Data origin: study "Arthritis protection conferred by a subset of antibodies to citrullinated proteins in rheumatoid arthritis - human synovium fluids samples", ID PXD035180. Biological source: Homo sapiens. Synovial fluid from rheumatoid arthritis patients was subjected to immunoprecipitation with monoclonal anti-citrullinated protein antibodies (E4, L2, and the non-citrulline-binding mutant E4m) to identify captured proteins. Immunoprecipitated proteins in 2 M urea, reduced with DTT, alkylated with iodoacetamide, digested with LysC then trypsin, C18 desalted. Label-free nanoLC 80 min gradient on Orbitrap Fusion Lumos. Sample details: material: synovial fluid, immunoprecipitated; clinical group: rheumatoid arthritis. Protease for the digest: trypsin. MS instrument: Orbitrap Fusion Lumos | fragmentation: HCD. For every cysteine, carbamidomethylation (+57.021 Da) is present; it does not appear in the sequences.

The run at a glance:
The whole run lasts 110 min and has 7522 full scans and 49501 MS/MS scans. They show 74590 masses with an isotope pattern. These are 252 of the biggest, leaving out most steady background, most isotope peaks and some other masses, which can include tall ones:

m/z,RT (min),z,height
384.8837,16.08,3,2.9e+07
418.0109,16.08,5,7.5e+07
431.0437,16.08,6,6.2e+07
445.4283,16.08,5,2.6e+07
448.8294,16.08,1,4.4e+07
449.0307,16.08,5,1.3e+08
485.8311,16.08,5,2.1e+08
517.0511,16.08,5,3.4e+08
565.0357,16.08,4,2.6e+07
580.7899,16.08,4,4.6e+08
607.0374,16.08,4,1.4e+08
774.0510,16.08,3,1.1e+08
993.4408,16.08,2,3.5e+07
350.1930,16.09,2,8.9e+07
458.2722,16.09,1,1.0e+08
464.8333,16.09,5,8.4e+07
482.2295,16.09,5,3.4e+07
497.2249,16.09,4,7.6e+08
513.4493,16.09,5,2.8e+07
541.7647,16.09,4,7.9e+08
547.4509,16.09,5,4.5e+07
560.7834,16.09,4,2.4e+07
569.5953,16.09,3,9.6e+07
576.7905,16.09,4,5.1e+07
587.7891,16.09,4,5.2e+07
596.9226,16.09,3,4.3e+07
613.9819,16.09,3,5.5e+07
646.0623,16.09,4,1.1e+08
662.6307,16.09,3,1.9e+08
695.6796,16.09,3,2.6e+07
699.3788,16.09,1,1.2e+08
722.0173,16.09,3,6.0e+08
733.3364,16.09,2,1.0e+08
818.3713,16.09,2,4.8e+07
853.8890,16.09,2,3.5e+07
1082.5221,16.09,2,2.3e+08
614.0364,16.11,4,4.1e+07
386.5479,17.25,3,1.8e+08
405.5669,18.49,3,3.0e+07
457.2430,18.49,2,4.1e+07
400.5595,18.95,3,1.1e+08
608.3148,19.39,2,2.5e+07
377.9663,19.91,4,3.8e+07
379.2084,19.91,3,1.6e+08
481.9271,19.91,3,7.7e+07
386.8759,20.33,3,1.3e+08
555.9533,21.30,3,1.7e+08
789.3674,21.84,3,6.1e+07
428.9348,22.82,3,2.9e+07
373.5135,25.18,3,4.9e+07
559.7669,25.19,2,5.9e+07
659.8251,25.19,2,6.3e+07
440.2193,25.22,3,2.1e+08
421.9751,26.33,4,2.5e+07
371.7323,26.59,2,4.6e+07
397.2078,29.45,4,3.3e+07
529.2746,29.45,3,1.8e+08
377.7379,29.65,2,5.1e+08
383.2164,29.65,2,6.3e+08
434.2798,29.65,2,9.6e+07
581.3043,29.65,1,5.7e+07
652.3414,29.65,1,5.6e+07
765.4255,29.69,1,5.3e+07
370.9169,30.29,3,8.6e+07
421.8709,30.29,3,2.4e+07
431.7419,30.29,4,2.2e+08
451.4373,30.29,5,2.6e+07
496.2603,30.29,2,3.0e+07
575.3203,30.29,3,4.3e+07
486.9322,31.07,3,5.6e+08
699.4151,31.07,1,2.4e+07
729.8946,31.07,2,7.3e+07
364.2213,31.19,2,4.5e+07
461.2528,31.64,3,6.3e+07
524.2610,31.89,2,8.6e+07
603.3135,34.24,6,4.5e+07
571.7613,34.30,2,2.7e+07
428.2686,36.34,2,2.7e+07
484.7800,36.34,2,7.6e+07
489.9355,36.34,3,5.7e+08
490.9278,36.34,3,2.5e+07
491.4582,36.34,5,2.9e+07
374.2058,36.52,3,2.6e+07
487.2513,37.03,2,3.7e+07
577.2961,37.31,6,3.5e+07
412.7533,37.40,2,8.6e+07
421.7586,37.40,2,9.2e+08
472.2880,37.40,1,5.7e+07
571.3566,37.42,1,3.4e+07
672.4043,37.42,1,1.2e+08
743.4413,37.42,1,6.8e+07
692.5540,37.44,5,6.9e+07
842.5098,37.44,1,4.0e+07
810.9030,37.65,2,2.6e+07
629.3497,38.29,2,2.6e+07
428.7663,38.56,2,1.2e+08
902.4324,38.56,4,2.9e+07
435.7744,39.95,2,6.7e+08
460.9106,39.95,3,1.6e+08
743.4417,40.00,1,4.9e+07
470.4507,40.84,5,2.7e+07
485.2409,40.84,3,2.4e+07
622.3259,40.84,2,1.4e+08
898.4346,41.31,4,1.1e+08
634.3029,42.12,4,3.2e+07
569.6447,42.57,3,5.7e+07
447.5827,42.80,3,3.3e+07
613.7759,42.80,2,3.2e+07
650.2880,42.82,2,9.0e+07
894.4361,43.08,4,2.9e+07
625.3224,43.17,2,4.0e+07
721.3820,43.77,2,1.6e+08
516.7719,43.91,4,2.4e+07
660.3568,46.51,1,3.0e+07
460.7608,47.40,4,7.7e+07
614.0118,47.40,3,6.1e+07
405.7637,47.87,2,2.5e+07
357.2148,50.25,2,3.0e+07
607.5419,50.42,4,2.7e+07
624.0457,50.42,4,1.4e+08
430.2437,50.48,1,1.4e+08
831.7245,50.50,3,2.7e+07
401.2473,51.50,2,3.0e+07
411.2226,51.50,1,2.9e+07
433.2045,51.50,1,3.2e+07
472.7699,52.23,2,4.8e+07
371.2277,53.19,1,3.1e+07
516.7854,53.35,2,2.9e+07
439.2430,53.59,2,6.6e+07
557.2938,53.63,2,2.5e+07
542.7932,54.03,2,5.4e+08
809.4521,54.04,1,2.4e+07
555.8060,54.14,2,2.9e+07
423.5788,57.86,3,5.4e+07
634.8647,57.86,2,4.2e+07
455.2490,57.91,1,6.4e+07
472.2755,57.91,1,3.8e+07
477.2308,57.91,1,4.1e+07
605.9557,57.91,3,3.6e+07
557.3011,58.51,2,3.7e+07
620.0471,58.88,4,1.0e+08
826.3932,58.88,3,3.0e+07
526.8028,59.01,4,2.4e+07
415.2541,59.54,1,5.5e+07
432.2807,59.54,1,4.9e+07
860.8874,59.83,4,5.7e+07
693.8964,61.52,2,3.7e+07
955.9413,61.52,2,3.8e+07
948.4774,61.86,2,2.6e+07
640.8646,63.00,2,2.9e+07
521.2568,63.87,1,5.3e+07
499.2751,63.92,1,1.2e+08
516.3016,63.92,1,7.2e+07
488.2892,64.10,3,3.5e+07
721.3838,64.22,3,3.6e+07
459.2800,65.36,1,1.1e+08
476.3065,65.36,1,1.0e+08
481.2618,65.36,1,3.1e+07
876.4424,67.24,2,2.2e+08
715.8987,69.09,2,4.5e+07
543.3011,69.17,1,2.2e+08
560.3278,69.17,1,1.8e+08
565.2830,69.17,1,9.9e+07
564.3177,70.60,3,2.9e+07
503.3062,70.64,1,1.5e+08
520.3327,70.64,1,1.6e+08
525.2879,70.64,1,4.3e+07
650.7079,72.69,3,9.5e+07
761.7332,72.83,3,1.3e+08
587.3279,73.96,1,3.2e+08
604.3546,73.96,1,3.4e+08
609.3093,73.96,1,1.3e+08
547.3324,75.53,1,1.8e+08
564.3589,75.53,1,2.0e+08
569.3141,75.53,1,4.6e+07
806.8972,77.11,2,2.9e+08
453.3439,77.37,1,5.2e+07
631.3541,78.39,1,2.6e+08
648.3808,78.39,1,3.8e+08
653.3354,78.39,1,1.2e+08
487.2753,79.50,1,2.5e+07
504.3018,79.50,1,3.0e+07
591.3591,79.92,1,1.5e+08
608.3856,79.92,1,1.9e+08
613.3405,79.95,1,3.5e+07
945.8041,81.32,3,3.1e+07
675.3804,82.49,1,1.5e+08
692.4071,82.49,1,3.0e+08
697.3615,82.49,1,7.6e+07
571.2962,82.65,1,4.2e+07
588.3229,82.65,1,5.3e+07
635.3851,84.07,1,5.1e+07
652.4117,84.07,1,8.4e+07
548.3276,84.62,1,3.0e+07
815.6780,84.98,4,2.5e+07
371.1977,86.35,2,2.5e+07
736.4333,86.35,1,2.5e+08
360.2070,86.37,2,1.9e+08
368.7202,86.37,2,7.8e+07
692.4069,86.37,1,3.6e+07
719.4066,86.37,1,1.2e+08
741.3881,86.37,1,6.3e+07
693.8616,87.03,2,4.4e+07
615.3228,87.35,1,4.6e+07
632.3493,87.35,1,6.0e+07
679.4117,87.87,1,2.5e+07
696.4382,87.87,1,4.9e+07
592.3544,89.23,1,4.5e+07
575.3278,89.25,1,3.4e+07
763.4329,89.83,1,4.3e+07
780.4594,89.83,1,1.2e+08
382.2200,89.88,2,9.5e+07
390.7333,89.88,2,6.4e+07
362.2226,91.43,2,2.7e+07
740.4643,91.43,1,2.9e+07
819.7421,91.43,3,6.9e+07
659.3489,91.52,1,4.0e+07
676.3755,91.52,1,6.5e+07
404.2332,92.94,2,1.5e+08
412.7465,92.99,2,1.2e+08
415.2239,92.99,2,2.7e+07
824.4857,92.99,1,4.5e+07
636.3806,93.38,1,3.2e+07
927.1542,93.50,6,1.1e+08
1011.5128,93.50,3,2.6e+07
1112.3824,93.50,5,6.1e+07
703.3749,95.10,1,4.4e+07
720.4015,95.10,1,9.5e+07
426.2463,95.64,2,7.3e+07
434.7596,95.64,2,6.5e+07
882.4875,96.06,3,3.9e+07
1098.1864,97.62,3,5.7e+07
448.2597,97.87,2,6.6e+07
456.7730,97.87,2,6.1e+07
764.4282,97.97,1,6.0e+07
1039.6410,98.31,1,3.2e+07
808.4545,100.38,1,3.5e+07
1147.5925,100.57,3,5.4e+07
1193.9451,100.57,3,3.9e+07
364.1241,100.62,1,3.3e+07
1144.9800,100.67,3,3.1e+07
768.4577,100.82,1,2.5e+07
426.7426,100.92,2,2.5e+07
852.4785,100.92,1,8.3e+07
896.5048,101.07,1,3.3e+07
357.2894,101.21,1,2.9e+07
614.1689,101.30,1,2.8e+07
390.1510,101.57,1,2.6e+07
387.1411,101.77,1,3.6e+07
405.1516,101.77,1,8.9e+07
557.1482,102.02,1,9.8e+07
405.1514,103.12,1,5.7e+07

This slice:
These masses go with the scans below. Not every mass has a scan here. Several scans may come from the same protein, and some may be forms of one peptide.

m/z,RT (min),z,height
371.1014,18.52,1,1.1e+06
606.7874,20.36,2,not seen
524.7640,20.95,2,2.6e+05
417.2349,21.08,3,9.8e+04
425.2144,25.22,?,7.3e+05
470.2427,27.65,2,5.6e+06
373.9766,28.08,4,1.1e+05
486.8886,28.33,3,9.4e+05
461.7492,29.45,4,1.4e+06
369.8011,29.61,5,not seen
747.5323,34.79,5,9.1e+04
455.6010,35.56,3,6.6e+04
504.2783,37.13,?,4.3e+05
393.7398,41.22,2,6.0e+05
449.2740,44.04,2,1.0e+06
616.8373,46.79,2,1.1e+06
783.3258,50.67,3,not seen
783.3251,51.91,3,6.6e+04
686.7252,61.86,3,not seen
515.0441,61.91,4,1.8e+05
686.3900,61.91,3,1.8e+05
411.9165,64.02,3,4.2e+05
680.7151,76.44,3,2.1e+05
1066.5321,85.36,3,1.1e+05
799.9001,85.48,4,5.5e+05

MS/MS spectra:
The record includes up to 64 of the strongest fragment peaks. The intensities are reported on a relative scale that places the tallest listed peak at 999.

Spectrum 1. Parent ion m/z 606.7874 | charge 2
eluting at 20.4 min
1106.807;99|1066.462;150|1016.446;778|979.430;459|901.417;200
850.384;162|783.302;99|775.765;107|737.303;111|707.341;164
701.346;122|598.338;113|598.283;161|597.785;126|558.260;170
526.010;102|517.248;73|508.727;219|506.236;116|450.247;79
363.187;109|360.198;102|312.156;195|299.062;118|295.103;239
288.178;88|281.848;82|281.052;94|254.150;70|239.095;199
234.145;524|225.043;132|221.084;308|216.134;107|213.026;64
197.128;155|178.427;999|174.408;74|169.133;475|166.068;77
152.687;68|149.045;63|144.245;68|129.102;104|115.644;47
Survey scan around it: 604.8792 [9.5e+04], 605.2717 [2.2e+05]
ID: PVDGHCALESK - secure
Source protein: Factor VII-activating protease (HABP2, Q14520)
Ion assignments:
m/z 1016.446: y9
m/z 234.145: y2
m/z 169.133: a2
m/z 979.430: b9
m/z 508.727: y9++
m/z 901.417: y8
m/z 312.156: b3
m/z 558.260: y10++
m/z 707.341: y6
m/z 850.384: b8
m/z 598.283: precursor-H2O++ iso1
m/z 197.128: b2
m/z 1066.462: b10
m/z 597.785: precursor-H2O++
m/z 506.236: b5
m/z 737.303: b7
m/z 363.187: y3
m/z 216.134: y2-H2O
m/z 129.102: y1-H2O

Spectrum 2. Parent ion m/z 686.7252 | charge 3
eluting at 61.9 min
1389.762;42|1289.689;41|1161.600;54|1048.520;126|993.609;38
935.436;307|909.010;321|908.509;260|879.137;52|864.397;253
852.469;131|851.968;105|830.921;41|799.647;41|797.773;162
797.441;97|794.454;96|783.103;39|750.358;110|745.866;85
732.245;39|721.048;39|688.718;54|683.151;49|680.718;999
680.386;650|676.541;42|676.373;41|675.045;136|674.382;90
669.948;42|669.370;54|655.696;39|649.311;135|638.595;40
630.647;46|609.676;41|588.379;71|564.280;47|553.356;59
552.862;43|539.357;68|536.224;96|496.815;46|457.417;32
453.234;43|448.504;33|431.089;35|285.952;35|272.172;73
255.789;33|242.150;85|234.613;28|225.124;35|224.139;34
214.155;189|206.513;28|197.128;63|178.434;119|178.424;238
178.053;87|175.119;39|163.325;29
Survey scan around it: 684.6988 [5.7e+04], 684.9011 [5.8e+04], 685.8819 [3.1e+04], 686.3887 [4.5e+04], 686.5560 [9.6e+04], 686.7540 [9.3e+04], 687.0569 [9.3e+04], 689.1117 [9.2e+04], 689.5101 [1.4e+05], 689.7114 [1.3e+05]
ID: QLLDAKVKLIANTLCNSR with an M+1 precursor - secure
Source protein: Factor VII-activating protease (HABP2, Q14520)
Ion assignments:
m/z 680.718: precursor-NH3+++
m/z 680.386: precursor-H2O+++
m/z 909.010: y16++ iso1
m/z 935.436: y8
m/z 908.509: y16++
m/z 864.397: y7
m/z 214.155: a2
m/z 649.311: y5
m/z 852.469: y15++ iso1
m/z 1048.520: y9
m/z 750.358: y6
m/z 851.968: y15++
m/z 794.454: y14++
m/z 536.224: y4
m/z 242.150: b2
m/z 588.379: b11-H2O++
m/z 553.356: b10-NH3++
m/z 1161.600: y10
m/z 496.815: b9-NH3++
m/z 453.234: b4-NH3
m/z 552.862: b10-H2O++
m/z 1289.689: y11
m/z 175.119: y1
m/z 225.124: b2-NH3
m/z 224.139: b2-H2O

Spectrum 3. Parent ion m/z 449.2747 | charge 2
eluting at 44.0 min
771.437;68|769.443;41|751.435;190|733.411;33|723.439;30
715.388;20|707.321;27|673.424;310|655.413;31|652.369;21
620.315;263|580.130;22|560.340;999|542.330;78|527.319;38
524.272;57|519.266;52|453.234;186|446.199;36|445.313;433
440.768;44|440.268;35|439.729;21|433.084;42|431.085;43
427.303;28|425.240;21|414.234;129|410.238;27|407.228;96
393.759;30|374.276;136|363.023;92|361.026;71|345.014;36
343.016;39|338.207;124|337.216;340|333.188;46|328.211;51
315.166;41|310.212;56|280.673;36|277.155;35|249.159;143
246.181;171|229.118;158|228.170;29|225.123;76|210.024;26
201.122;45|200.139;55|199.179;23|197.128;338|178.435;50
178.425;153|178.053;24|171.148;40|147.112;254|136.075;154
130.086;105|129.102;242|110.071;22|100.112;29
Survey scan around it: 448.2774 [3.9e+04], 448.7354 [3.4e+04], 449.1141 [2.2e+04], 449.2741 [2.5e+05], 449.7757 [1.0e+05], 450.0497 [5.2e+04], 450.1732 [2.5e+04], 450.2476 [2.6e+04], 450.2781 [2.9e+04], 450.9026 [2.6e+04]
ID: [Gln->pyro-Glu]-QLLDAKVK - secure
Source protein: Factor VII-activating protease (HABP2, Q14520)
Ion assignments:
m/z 560.340: y5
m/z 445.313: y4
m/z 337.216: y6++
m/z 197.128: a2
m/z 673.424: y6
m/z 147.112: y1
m/z 129.102: y1-H2O
m/z 751.435: b7
m/z 453.234: b4
m/z 246.181: y2
m/z 229.118: int(LD)
m/z 374.276: y3
m/z 414.234: int(DAKV)
m/z 338.207: b3
m/z 130.086: y1-NH3
m/z 542.330: y5-H2O
m/z 225.123: b2
m/z 524.272: b5
m/z 310.212: a3
m/z 200.139: int(AK)
m/z 328.211: y6-H2O++
m/z 201.122: int(LD-CO)
m/z 315.166: int(DAK)
m/z 280.673: y5++
m/z 440.268: precursor-H2O++
m/z 655.413: y6-H2O
m/z 393.759: y7++
m/z 723.439: a7
m/z 228.170: y2-H2O
m/z 427.303: y4-H2O
m/z 652.369: b6
m/z 425.240: a4

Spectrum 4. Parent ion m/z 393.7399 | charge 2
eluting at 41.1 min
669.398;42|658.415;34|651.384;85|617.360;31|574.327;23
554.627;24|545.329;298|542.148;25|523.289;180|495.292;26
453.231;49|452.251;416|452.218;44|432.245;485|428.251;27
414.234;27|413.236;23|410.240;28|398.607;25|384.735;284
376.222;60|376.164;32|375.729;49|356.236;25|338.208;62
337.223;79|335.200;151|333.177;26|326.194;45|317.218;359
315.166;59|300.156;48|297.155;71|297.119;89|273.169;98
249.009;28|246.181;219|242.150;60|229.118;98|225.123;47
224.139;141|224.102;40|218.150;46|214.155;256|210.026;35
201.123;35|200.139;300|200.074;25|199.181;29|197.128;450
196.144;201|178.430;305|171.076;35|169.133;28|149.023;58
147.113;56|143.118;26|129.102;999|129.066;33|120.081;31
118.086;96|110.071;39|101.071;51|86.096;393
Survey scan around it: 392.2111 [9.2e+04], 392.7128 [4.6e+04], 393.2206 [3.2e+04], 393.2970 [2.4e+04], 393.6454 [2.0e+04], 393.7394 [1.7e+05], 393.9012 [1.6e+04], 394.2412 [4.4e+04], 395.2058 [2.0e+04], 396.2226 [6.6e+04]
ID: QLLDAKV - secure
Source protein: Factor VII-activating protease (HABP2, Q14520) (or a close relative)
Ion assignments:
m/z 432.245: y4
m/z 452.251: b4-H2O
m/z 86.096: immonium L/I
m/z 317.218: y3
m/z 200.139: int(AK)
m/z 545.329: y5
m/z 384.735: precursor-H2O++
m/z 214.155: a2
m/z 246.181: y2
m/z 523.289: b5-H2O
m/z 335.200: b6++
m/z 224.139: b2-H2O
m/z 273.169: y5++
m/z 229.118: int(LD)
m/z 118.086: y1
m/z 651.384: b6-H2O
m/z 337.223: b3-H2O
m/z 338.208: b3-NH3
m/z 242.150: b2
m/z 315.166: int(DAK)
m/z 101.071: a1
m/z 453.231: b4-NH3
m/z 300.156: int(LDA)
m/z 225.123: b2-NH3
m/z 326.194: b6-H2O++
m/z 669.398: b6
m/z 201.123: int(LD-CO)
m/z 658.415: y6
m/z 414.234: y4-H2O
m/z 428.251: int(LDAK)
m/z 413.236: int(LLDA)

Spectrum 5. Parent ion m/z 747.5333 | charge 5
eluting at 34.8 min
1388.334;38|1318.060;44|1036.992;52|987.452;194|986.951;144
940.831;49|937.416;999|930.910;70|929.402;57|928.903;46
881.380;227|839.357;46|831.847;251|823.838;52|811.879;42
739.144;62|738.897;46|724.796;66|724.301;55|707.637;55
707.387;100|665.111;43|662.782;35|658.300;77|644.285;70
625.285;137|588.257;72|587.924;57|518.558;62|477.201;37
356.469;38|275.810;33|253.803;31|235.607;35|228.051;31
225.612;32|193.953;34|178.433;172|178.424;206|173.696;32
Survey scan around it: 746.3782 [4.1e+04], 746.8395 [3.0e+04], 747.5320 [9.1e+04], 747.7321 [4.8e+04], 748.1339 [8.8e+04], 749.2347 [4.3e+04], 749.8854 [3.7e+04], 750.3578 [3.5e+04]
ID: CVCKHPYTGPSCSQVVPVCRPNPCQNGATCSR - uncertain
Source protein: Factor VII-activating protease (HABP2, Q14520), if the peptide is right
Ion assignments:
m/z 937.416: y16++
m/z 831.847: b14++
m/z 881.380: b15++
m/z 987.452: y17++ iso1
m/z 986.951: y17++
m/z 625.285: y16+++
m/z 658.300: y17+++
m/z 588.257: b15+++ iso1
m/z 930.910: b16++
m/z 644.285: b11++
m/z 724.796: b12++ iso1
m/z 587.924: b15+++
m/z 929.402: y16-NH3++ iso1
m/z 724.301: b12++
m/z 839.357: y14++
m/z 928.903: y16-NH3++

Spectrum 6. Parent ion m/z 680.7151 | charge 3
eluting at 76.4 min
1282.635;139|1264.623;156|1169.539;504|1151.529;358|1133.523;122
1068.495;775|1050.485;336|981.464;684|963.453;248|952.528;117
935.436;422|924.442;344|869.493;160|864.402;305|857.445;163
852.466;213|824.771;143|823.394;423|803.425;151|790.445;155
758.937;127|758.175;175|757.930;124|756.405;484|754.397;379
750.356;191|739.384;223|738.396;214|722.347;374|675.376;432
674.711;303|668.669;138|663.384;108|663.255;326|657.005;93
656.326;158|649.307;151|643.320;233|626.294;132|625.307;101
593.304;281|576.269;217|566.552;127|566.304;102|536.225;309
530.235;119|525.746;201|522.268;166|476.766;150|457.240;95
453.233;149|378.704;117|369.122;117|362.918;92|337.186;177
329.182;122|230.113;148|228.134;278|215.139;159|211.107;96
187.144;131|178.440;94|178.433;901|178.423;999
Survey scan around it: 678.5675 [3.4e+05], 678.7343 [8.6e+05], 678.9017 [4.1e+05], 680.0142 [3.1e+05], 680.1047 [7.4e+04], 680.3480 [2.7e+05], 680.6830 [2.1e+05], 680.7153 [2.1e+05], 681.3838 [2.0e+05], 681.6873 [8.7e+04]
ID: [Gln->pyro-Glu]-QLLDAKVKLIANTLCNSR - probable
Source protein: Factor VII-activating protease (HABP2, Q14520)
Ion assignments:
m/z 935.436: y8
m/z 536.225: y4
m/z 864.402: y7
m/z 674.711: precursor-H2O+++
m/z 750.356: y6
m/z 649.307: y5
m/z 453.233: b4
m/z 758.937: y13++

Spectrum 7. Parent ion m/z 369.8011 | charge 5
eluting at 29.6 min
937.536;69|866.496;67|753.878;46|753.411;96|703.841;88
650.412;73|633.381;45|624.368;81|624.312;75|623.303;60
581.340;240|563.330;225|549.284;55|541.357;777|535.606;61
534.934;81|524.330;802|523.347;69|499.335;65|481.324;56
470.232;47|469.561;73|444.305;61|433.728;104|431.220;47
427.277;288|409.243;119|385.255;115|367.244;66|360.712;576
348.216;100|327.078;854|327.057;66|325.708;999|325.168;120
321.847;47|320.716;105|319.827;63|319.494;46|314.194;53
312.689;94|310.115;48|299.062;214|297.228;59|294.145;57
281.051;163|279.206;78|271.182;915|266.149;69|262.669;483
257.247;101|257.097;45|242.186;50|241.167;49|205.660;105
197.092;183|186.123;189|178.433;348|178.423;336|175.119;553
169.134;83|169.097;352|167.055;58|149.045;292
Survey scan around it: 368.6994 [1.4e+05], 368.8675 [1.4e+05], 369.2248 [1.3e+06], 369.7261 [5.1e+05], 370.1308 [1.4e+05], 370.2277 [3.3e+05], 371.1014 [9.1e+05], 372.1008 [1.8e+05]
ID: LKPVDGHCALESKYVK with an M+1 precursor - probable
Source protein: Factor VII-activating protease (HABP2, Q14520)
Ion assignments:
m/z 409.243: y3
m/z 753.411: y6
m/z 312.689: y5++
m/z 703.841: y12++
m/z 534.934: y14+++
m/z 624.368: y5
m/z 469.561: y12+++
m/z 937.536: y8
m/z 866.496: y7
m/z 549.284: y9++
m/z 242.186: b2
m/z 431.220: y11+++

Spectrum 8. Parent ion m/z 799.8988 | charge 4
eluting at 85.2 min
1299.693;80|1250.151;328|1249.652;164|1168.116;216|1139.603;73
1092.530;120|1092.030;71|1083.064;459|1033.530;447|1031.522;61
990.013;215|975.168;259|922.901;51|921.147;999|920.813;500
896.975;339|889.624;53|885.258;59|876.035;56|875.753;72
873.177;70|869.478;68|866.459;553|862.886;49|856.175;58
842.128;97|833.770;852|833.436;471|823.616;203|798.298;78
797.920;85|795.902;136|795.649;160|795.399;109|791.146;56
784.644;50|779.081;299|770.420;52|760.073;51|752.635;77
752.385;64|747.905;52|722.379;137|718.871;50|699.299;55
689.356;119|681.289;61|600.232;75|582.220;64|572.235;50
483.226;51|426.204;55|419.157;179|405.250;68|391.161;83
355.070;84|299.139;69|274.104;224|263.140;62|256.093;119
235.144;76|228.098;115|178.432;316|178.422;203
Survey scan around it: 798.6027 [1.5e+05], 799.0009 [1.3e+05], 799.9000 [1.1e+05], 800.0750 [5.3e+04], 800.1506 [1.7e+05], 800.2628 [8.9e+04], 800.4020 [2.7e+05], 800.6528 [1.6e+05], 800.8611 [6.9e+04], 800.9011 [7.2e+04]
ID: DGTYYVYGIVSWGLECGKRPGVYTQVTK - probable
Source protein: Factor VII-activating protease (HABP2, Q14520)
Ion assignments:
m/z 921.147: y24+++ iso1
m/z 833.770: y22+++ iso1
m/z 866.459: y23+++
m/z 920.813: y24+++
m/z 833.436: y22+++
m/z 1083.064: y19++
m/z 1033.530: y18++
m/z 896.975: y16++
m/z 1250.151: y22++ iso1
m/z 779.081: y21+++
m/z 975.168: y25+++
m/z 274.104: b3
m/z 1168.116: y21++
m/z 990.013: y17++
m/z 419.157: b4-H2O
m/z 1249.652: y22++
m/z 795.649: precursor-NH3++++
m/z 722.379: y19+++
m/z 795.902: precursor-NH3++++ iso1
m/z 689.356: y18+++
m/z 256.093: b3-H2O
m/z 795.399: precursor-H2O++++
m/z 235.144: int(YV-CO)
m/z 600.232: b5
m/z 1139.603: y20++
m/z 582.220: b5-H2O
m/z 263.140: int(YV)
m/z 681.289: b6-H2O
m/z 426.204: int(YYV)
m/z 699.299: b6
m/z 760.073: y20+++
m/z 483.226: int(YVYG)
m/z 572.235: a5

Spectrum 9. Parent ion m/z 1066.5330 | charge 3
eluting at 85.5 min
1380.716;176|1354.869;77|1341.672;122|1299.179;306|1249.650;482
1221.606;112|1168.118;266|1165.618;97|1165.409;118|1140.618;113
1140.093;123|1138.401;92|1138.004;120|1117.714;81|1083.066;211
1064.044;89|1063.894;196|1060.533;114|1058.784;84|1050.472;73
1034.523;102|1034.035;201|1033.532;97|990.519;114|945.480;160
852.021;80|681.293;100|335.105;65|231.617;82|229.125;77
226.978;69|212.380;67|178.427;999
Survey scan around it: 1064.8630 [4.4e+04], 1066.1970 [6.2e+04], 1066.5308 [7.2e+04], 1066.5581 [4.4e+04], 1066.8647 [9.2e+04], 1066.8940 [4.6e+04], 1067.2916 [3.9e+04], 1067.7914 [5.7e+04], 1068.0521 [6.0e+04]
ID: DGTYYVYGIVSWGLECGKRPGVYTQVTK with an M+1 precursor - uncertain
Source protein: Factor VII-activating protease (HABP2, Q14520), if the peptide is right
Ion assignments:
m/z 1249.650: y22++
m/z 1299.179: y23++
m/z 1168.118: y21++
m/z 1083.066: y19++
m/z 1034.035: y18++ iso1
m/z 1380.716: y24++
m/z 1060.533: precursor-NH3+++
m/z 681.293: b6-H2O
m/z 1033.532: y18++

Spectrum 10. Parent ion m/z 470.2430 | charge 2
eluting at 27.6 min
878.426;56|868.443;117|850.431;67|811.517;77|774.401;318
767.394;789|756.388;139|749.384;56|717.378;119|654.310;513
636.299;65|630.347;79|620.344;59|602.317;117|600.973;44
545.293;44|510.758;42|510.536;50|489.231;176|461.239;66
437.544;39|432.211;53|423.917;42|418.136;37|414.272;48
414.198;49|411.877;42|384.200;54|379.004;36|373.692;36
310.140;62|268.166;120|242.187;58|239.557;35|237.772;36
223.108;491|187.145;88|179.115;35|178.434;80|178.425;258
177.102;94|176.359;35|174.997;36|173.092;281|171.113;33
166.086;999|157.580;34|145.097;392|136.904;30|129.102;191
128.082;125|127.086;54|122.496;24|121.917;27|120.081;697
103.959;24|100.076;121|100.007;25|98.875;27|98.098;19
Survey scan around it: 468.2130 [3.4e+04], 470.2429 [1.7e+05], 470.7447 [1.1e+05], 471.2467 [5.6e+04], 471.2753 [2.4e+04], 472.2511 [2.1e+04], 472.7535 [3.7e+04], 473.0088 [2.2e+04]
ID: ATIKSESGF - secure
Source protein: Factor VII-activating protease (HABP2, Q14520)
Ion assignments:
m/z 166.086: y1
m/z 767.394: y7
m/z 120.081: immonium F
m/z 654.310: y6
m/z 223.108: y2
m/z 145.097: a2
m/z 774.401: b8
m/z 173.092: b2
m/z 756.388: b8-H2O
m/z 268.166: b3-H2O
m/z 717.378: b7
m/z 868.443: y8
m/z 630.347: b6
m/z 850.431: y8-H2O
m/z 461.239: precursor-H2O++
m/z 636.299: y6-H2O
m/z 310.140: y3
m/z 242.187: int(IK)
m/z 749.384: y7-H2O
m/z 384.200: y7++
m/z 432.211: int(KSES)
m/z 414.272: b4

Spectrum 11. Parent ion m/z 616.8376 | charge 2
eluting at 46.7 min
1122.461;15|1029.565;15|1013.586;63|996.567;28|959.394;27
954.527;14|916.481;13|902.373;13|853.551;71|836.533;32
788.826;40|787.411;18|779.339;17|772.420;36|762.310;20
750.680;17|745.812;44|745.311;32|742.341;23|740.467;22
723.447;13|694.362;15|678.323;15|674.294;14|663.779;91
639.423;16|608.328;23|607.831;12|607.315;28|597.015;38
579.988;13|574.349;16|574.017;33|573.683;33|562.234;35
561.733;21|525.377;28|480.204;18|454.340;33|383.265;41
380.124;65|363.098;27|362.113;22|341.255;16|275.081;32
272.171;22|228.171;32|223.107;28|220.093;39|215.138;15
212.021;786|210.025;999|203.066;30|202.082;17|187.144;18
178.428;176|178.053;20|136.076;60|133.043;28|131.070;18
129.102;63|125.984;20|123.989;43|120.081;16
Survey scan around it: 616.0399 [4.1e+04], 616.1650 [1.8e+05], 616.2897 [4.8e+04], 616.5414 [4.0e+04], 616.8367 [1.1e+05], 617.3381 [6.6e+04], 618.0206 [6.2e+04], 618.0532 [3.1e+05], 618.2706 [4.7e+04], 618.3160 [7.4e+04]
ID: VKLIANTLCNS - secure
Source protein: Factor VII-activating protease (HABP2, Q14520)
Ion assignments:
m/z 853.551: b8
m/z 380.124: y3
m/z 1013.586: b9
m/z 220.093: y2
m/z 454.340: b4
m/z 836.533: b8-NH3
m/z 228.171: b2
m/z 203.066: y2-NH3
m/z 133.043: immonium C(cam)
m/z 996.567: b9-NH3
m/z 525.377: b5
m/z 363.098: y3-NH3
m/z 608.328: precursor-NH3++
m/z 362.113: y3-H2O
m/z 740.467: b7
m/z 762.310: y7-NH3
m/z 779.339: y7
m/z 202.082: y2-H2O
m/z 341.255: b3
m/z 639.423: b6
m/z 723.447: b7-NH3
m/z 607.831: precursor-H2O++

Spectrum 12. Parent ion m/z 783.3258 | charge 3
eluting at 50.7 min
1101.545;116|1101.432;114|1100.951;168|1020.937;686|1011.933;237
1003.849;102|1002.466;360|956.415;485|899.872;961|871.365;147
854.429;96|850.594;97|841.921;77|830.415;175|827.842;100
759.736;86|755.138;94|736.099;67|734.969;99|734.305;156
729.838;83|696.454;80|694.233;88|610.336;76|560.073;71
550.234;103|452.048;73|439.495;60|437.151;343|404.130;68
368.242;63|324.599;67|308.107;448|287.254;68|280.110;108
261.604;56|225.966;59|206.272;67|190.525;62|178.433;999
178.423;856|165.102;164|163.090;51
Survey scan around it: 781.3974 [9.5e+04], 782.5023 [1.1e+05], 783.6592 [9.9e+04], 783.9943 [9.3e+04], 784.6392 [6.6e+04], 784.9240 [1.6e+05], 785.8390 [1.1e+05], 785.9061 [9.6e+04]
ID: FCEIGSDDCYVGDGYSYRGK - secure
Source protein: Factor VII-activating protease (HABP2, Q14520)
Ion assignments:
m/z 899.872: y16++
m/z 1020.937: y18++
m/z 956.415: y17++
m/z 308.107: b2
m/z 1002.466: y9
m/z 437.151: b3
m/z 1011.933: y18-H2O++
m/z 830.415: y7
m/z 1100.951: y19++
m/z 734.305: y19+++
m/z 871.365: y15++
m/z 1101.545: y10
m/z 1101.432: b19++
m/z 280.110: a2
m/z 550.234: b4
m/z 827.842: y14++
m/z 610.336: y5

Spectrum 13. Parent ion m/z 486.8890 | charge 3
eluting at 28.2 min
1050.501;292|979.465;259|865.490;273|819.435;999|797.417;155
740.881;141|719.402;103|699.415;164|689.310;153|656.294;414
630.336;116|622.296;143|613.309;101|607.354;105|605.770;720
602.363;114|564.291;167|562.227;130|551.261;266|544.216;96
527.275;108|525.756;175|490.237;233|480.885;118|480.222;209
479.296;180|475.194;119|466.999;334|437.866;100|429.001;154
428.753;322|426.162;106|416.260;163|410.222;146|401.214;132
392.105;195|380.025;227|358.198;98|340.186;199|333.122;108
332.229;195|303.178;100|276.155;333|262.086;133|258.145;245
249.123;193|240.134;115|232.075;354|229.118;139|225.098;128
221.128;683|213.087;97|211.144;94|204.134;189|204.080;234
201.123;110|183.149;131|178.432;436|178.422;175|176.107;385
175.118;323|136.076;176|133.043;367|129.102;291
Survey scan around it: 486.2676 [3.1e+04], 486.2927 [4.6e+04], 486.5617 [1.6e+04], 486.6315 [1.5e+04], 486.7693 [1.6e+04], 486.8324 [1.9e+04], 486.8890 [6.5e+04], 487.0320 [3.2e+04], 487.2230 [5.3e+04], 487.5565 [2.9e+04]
ID: FTCACPDQFKGK - secure
Source protein: Factor VII-activating protease (HABP2, Q14520)
Ion assignments:
m/z 819.435: y7
m/z 605.770: y10++
m/z 221.128: a2
m/z 656.294: y11++
m/z 133.043: immonium C(cam)
m/z 1050.501: y9
m/z 129.102: y1-H2O
m/z 979.465: y8
m/z 490.237: y8++
m/z 332.229: y3
m/z 392.105: int(CAC)
m/z 249.123: b2
m/z 204.134: y2
m/z 479.296: y4
m/z 525.756: y9++
m/z 410.222: y7++
m/z 401.214: y7-H2O++
m/z 480.885: precursor-H2O+++
m/z 333.122: int(TCA)
m/z 607.354: y5
m/z 437.866: y11+++
Probable co-eluting peptide: TKNSEEFAAAM[Oxidation]SR/3 at m/z 486.56, with y1 175.118, y4 480.222, y5 551.261, y6 622.296, b6 689.310

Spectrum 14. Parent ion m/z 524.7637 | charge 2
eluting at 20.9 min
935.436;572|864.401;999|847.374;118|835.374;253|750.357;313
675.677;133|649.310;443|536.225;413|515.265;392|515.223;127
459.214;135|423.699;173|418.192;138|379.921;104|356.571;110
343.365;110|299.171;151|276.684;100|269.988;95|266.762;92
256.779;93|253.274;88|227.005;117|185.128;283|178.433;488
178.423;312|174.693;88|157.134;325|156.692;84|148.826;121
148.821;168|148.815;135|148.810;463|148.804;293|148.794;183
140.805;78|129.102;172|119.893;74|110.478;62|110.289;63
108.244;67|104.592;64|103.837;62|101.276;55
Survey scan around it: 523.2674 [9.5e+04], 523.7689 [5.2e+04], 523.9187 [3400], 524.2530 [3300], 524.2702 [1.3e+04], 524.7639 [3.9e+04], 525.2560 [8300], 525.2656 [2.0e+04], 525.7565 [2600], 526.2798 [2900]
Compared with scan 6, this peptide measures about 991.61 Da lighter. Shared peaks include scan 6's y4, y5, y6, y7 and y8.
ID: IANTLCNSR - secure
Source protein: Factor VII-activating protease (HABP2, Q14520)
Ion assignments:
m/z 864.401: y7
m/z 935.436: y8
m/z 649.310: y5
m/z 536.225: y4
m/z 157.134: a2
m/z 750.357: y6
m/z 185.128: b2
m/z 423.699: y7-H2O++
m/z 299.171: b3
m/z 459.214: y8-H2O++
m/z 847.374: y7-NH3

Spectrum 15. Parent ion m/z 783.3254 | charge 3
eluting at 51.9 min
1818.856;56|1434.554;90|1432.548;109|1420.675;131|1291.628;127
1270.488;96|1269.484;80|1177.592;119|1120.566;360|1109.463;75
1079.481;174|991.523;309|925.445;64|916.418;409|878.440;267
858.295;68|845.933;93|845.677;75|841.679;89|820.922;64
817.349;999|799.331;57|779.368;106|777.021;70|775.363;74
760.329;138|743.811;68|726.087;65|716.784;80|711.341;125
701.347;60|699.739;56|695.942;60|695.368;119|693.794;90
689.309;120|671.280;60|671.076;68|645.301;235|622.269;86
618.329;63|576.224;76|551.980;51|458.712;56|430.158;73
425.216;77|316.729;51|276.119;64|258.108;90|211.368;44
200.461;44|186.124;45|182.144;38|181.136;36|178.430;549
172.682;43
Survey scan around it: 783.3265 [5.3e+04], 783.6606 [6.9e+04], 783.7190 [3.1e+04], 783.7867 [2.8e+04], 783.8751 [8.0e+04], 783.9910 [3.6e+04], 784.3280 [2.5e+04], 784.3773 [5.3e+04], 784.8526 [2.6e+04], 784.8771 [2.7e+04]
ID: GKFCEIGSDDCYVGDGYSYR - probable
Source protein: Factor VII-activating protease (HABP2, Q14520)
Ion assignments:
m/z 817.349: y7
m/z 916.418: y8
m/z 645.301: y5
m/z 1079.481: y9
m/z 760.329: y6
m/z 1432.548: b12
m/z 1270.488: b11 iso1
m/z 622.269: b5
m/z 716.784: b12++
m/z 1269.484: b11
m/z 425.216: y3
m/z 1109.463: b10
m/z 799.331: y7-H2O
m/z 458.712: y8++
m/z 186.124: b2

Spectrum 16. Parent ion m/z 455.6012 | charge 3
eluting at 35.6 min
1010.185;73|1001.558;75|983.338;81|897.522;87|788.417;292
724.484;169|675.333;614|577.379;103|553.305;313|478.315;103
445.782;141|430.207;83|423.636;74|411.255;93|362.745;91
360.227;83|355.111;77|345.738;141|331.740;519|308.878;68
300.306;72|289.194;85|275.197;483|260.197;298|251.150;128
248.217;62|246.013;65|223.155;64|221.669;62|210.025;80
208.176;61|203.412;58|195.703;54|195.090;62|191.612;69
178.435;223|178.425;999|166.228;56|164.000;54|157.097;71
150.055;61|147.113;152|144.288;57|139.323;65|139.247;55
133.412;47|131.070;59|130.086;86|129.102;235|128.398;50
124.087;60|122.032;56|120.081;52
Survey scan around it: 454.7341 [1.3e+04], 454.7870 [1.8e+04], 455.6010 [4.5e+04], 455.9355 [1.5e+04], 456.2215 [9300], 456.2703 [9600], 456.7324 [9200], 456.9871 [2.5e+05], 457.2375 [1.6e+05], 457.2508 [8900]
ID: HLKVVLGDQDLK - secure
Source protein: Factor VII-activating protease (HABP2, Q14520)
Ion assignments:
m/z 675.333: y6
m/z 553.305: b10++
m/z 260.197: y2
m/z 788.417: y7
m/z 129.102: y1-H2O
m/z 147.113: y1
m/z 345.738: b6++
m/z 251.150: b2
m/z 577.379: b5
m/z 478.315: b4
m/z 130.086: y1-NH3
m/z 289.194: b5++
m/z 223.155: a2

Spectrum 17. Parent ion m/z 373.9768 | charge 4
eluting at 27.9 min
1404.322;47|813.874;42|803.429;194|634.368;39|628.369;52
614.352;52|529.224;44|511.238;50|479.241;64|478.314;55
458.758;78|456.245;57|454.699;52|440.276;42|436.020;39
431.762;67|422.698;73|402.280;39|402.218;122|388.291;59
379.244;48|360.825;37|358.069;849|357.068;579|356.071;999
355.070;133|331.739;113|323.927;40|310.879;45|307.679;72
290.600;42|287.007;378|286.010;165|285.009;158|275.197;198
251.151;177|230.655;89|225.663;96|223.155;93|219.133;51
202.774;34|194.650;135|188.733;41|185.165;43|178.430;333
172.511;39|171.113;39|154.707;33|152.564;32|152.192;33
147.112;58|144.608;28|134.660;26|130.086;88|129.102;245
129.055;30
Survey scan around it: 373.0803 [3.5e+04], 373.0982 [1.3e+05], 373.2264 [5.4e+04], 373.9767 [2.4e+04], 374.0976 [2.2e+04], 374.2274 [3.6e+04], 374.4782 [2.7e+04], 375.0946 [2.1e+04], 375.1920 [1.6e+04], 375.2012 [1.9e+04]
Against scan 16, this peptide measures about 128.10 Da heavier. Recurring here: that scan's b2, b4 and y1. Shifted by that mass: that scan's y2 to 388.291 (y3 here), y6 to 803.429 (y7 here).
ID: HLKVVLGDQDLKK - secure
Source protein: Factor VII-activating protease (HABP2, Q14520)
Ion assignments:
m/z 129.102: y1-H2O
m/z 803.429: y7
m/z 251.151: b2
m/z 194.650: y3++
m/z 402.218: y7++
m/z 223.155: a2
m/z 230.655: b4-H2O++
m/z 130.086: y1-NH3
m/z 458.758: y8++
m/z 307.679: y5-NH3++
m/z 431.762: b8++
m/z 388.291: y3
m/z 147.112: y1
m/z 478.314: b4
m/z 614.352: y5-NH3
m/z 379.244: b3

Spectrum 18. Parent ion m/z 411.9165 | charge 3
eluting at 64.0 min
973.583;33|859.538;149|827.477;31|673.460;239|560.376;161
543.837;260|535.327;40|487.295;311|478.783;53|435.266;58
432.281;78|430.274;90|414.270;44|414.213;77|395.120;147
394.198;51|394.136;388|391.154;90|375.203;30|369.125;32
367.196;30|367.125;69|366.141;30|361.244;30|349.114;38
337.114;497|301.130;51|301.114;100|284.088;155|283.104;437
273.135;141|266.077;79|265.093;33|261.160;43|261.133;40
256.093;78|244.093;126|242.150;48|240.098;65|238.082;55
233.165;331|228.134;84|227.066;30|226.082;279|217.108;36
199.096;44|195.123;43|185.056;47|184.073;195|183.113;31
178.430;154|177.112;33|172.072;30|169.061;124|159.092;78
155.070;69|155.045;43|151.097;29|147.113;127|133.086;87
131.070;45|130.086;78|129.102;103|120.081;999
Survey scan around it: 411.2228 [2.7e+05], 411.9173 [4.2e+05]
ID: FLNWIKATIK - secure
Source protein: Factor VII-activating protease (HABP2, Q14520)
Ion assignments:
m/z 120.081: immonium F
m/z 233.165: a2
m/z 487.295: y8++
m/z 543.837: y9++
m/z 673.460: y6
m/z 560.376: y5
m/z 859.538: y7
m/z 273.135: int(NW-CO)
m/z 147.113: y1
m/z 129.102: y1-H2O
m/z 430.274: y7++
m/z 228.134: int(LN)
m/z 159.092: immonium W
m/z 432.281: y4
m/z 130.086: y1-NH3
m/z 414.213: int(LNW)
m/z 478.783: y8-NH3++
m/z 301.130: int(NW)
m/z 414.270: y4-H2O
m/z 261.160: b2
m/z 535.327: y9-NH3++
m/z 973.583: y8
m/z 361.244: y3
m/z 375.203: b3

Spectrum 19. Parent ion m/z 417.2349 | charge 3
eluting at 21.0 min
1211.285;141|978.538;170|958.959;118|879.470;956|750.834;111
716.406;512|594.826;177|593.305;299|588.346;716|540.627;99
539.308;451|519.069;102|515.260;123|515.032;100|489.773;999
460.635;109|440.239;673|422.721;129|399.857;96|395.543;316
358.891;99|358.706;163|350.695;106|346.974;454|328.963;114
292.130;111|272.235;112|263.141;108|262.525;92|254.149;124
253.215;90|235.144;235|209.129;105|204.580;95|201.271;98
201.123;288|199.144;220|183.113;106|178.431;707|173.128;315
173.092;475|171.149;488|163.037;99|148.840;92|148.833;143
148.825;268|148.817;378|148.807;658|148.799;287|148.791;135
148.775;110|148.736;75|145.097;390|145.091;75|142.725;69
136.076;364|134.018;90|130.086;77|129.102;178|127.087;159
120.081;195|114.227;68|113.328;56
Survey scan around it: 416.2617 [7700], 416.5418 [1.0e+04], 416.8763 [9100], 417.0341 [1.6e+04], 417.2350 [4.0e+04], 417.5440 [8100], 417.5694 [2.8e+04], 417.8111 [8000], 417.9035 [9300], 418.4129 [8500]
ID: ATVVYQGERVK - secure
Source protein: Beta-2-glycoprotein 1 (APOH, P02749)
Ion assignments:
m/z 489.773: y8++
m/z 879.470: y7
m/z 588.346: y5
m/z 440.239: y7++
m/z 716.406: y6
m/z 171.149: int(VV-CO)
m/z 173.092: b2
m/z 539.308: y9++
m/z 145.097: a2
m/z 136.076: immonium Y
m/z 173.128: int(TV-CO)
m/z 201.123: int(TV)
m/z 235.144: int(VY-CO)
m/z 199.144: int(VV)
m/z 129.102: y1-H2O
m/z 978.538: y8
m/z 358.706: y6++
m/z 254.149: b3-H2O
m/z 292.130: int(YQ)
m/z 263.141: int(VY)
m/z 183.113: int(TV-H2O)
m/z 130.086: y1-NH3

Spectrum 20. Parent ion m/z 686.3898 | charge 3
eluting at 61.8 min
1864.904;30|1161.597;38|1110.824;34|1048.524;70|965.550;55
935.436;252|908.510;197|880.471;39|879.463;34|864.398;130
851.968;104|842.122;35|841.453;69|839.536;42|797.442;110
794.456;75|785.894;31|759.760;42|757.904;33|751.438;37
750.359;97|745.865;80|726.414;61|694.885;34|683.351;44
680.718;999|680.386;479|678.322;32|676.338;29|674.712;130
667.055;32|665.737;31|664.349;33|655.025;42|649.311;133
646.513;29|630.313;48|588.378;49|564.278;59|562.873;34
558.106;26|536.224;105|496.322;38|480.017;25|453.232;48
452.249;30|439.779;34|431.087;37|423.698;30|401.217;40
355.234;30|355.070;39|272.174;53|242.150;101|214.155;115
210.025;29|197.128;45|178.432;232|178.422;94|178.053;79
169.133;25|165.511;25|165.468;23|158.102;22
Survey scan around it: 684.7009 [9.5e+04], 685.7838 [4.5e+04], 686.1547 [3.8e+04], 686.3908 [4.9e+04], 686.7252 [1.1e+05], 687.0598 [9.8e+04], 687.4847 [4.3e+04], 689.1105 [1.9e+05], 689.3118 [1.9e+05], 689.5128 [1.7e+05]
Compared with scan 6, the neutral mass is about 17.02 Da heavier. The peaks in common include scan 6's y4, y5, y6, y7 and y8.
ID: QLLDAKVKLIANTLCNSR - secure
Source protein: Factor VII-activating protease (HABP2, Q14520)
Ion assignments:
m/z 680.718: precursor-NH3+++
m/z 680.386: precursor-H2O+++
m/z 935.436: y8
m/z 908.510: y16++
m/z 649.311: y5
m/z 864.398: y7
m/z 214.155: a2
m/z 536.224: y4
m/z 851.968: y15++
m/z 242.150: b2
m/z 750.359: y6
m/z 794.456: y14++
m/z 1048.524: y9
m/z 588.378: b11-H2O++
m/z 453.232: b4-NH3
m/z 1161.597: y10
m/z 496.322: b9-H2O++
m/z 751.438: b7-NH3
m/z 439.779: b8-H2O++
m/z 694.885: y12++
m/z 423.698: y7-H2O++
m/z 355.234: b3
m/z 452.249: b4-H2O

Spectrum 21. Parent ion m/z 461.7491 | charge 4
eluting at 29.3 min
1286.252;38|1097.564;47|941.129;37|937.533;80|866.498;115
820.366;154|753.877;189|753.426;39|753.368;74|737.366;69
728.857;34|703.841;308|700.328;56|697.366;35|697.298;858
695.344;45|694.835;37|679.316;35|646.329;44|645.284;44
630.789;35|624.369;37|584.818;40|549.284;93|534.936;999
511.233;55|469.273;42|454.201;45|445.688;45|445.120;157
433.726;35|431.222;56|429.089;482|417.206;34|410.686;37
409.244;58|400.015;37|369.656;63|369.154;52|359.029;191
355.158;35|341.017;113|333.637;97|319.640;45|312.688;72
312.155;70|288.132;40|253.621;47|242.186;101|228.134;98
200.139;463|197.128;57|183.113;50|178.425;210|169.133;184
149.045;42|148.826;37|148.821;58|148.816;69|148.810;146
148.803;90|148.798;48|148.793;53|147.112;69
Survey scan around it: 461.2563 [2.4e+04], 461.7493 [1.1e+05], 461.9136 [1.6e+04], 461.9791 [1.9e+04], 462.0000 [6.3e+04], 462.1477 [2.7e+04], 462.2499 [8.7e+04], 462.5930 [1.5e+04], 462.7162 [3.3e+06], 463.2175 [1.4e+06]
ID: LKPVDGHCALESKYVK - secure
Source protein: Factor VII-activating protease (HABP2, Q14520)
Ion assignments:
m/z 534.936: y14+++
m/z 703.841: y12++
m/z 866.498: y7
m/z 242.186: b2
m/z 549.284: y9++
m/z 937.533: y8
m/z 753.368: y13++
m/z 312.688: y5++
m/z 312.155: int(PVD)
m/z 147.112: y1
m/z 409.244: y3
m/z 431.222: y11+++
m/z 1097.564: y9
m/z 646.329: y11++
m/z 469.273: y8++
m/z 694.835: y12-H2O++
m/z 624.369: y5

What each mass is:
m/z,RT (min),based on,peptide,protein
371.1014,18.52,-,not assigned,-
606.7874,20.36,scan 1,PVDGHCALESK,HABP2
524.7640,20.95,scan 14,IANTLCNSR,HABP2
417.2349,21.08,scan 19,ATVVYQGERVK,APOH
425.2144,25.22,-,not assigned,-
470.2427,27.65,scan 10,ATIKSESGF,HABP2
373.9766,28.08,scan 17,HLKVVLGDQDLKK,HABP2
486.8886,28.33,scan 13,FTCACPDQFKGK,HABP2
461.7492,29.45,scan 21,LKPVDGHCALESKYVK,HABP2
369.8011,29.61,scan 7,LKPVDGHCALESKYVK with an M+1 precursor,HABP2
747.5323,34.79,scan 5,CVCKHPYTGPSCSQVVPVCRPNPCQNGATCSR (uncertain),"HABP2, if the peptide is right"
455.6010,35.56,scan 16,HLKVVLGDQDLK,HABP2
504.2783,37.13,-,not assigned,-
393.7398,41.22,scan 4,QLLDAKV,HABP2 (or a close relative)
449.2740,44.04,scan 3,[Gln->pyro-Glu]-QLLDAKVK,HABP2
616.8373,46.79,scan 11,VKLIANTLCNS,HABP2
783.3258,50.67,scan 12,FCEIGSDDCYVGDGYSYRGK,HABP2
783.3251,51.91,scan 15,GKFCEIGSDDCYVGDGYSYR,HABP2
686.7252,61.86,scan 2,QLLDAKVKLIANTLCNSR with an M+1 precursor,HABP2
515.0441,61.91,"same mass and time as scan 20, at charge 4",QLLDAKVKLIANTLCNSR,HABP2
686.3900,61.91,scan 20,QLLDAKVKLIANTLCNSR,HABP2
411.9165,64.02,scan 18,FLNWIKATIK,HABP2
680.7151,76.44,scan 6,[Gln->pyro-Glu]-QLLDAKVKLIANTLCNSR,HABP2
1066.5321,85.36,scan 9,DGTYYVYGIVSWGLECGKRPGVYTQVTK with an M+1 precursor (uncertain),"HABP2, if the peptide is right"
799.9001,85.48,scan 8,DGTYYVYGIVSWGLECGKRPGVYTQVTK,HABP2

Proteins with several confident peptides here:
- Scans 1, 2, 3, 4, 6, 7, 8, 10, 11, 12, 13, 14, 15, 16, 17, 18, 20 and 21: 15 peptides of Factor VII-activating protease (HABP2, Q14520). These scans cover residues 174-205, 370-382, 417-432, 463-480 and 518-560 of its 560 residues. 1 of the peptides could also come from a close relative. Scans 5 and 9 may belong here too.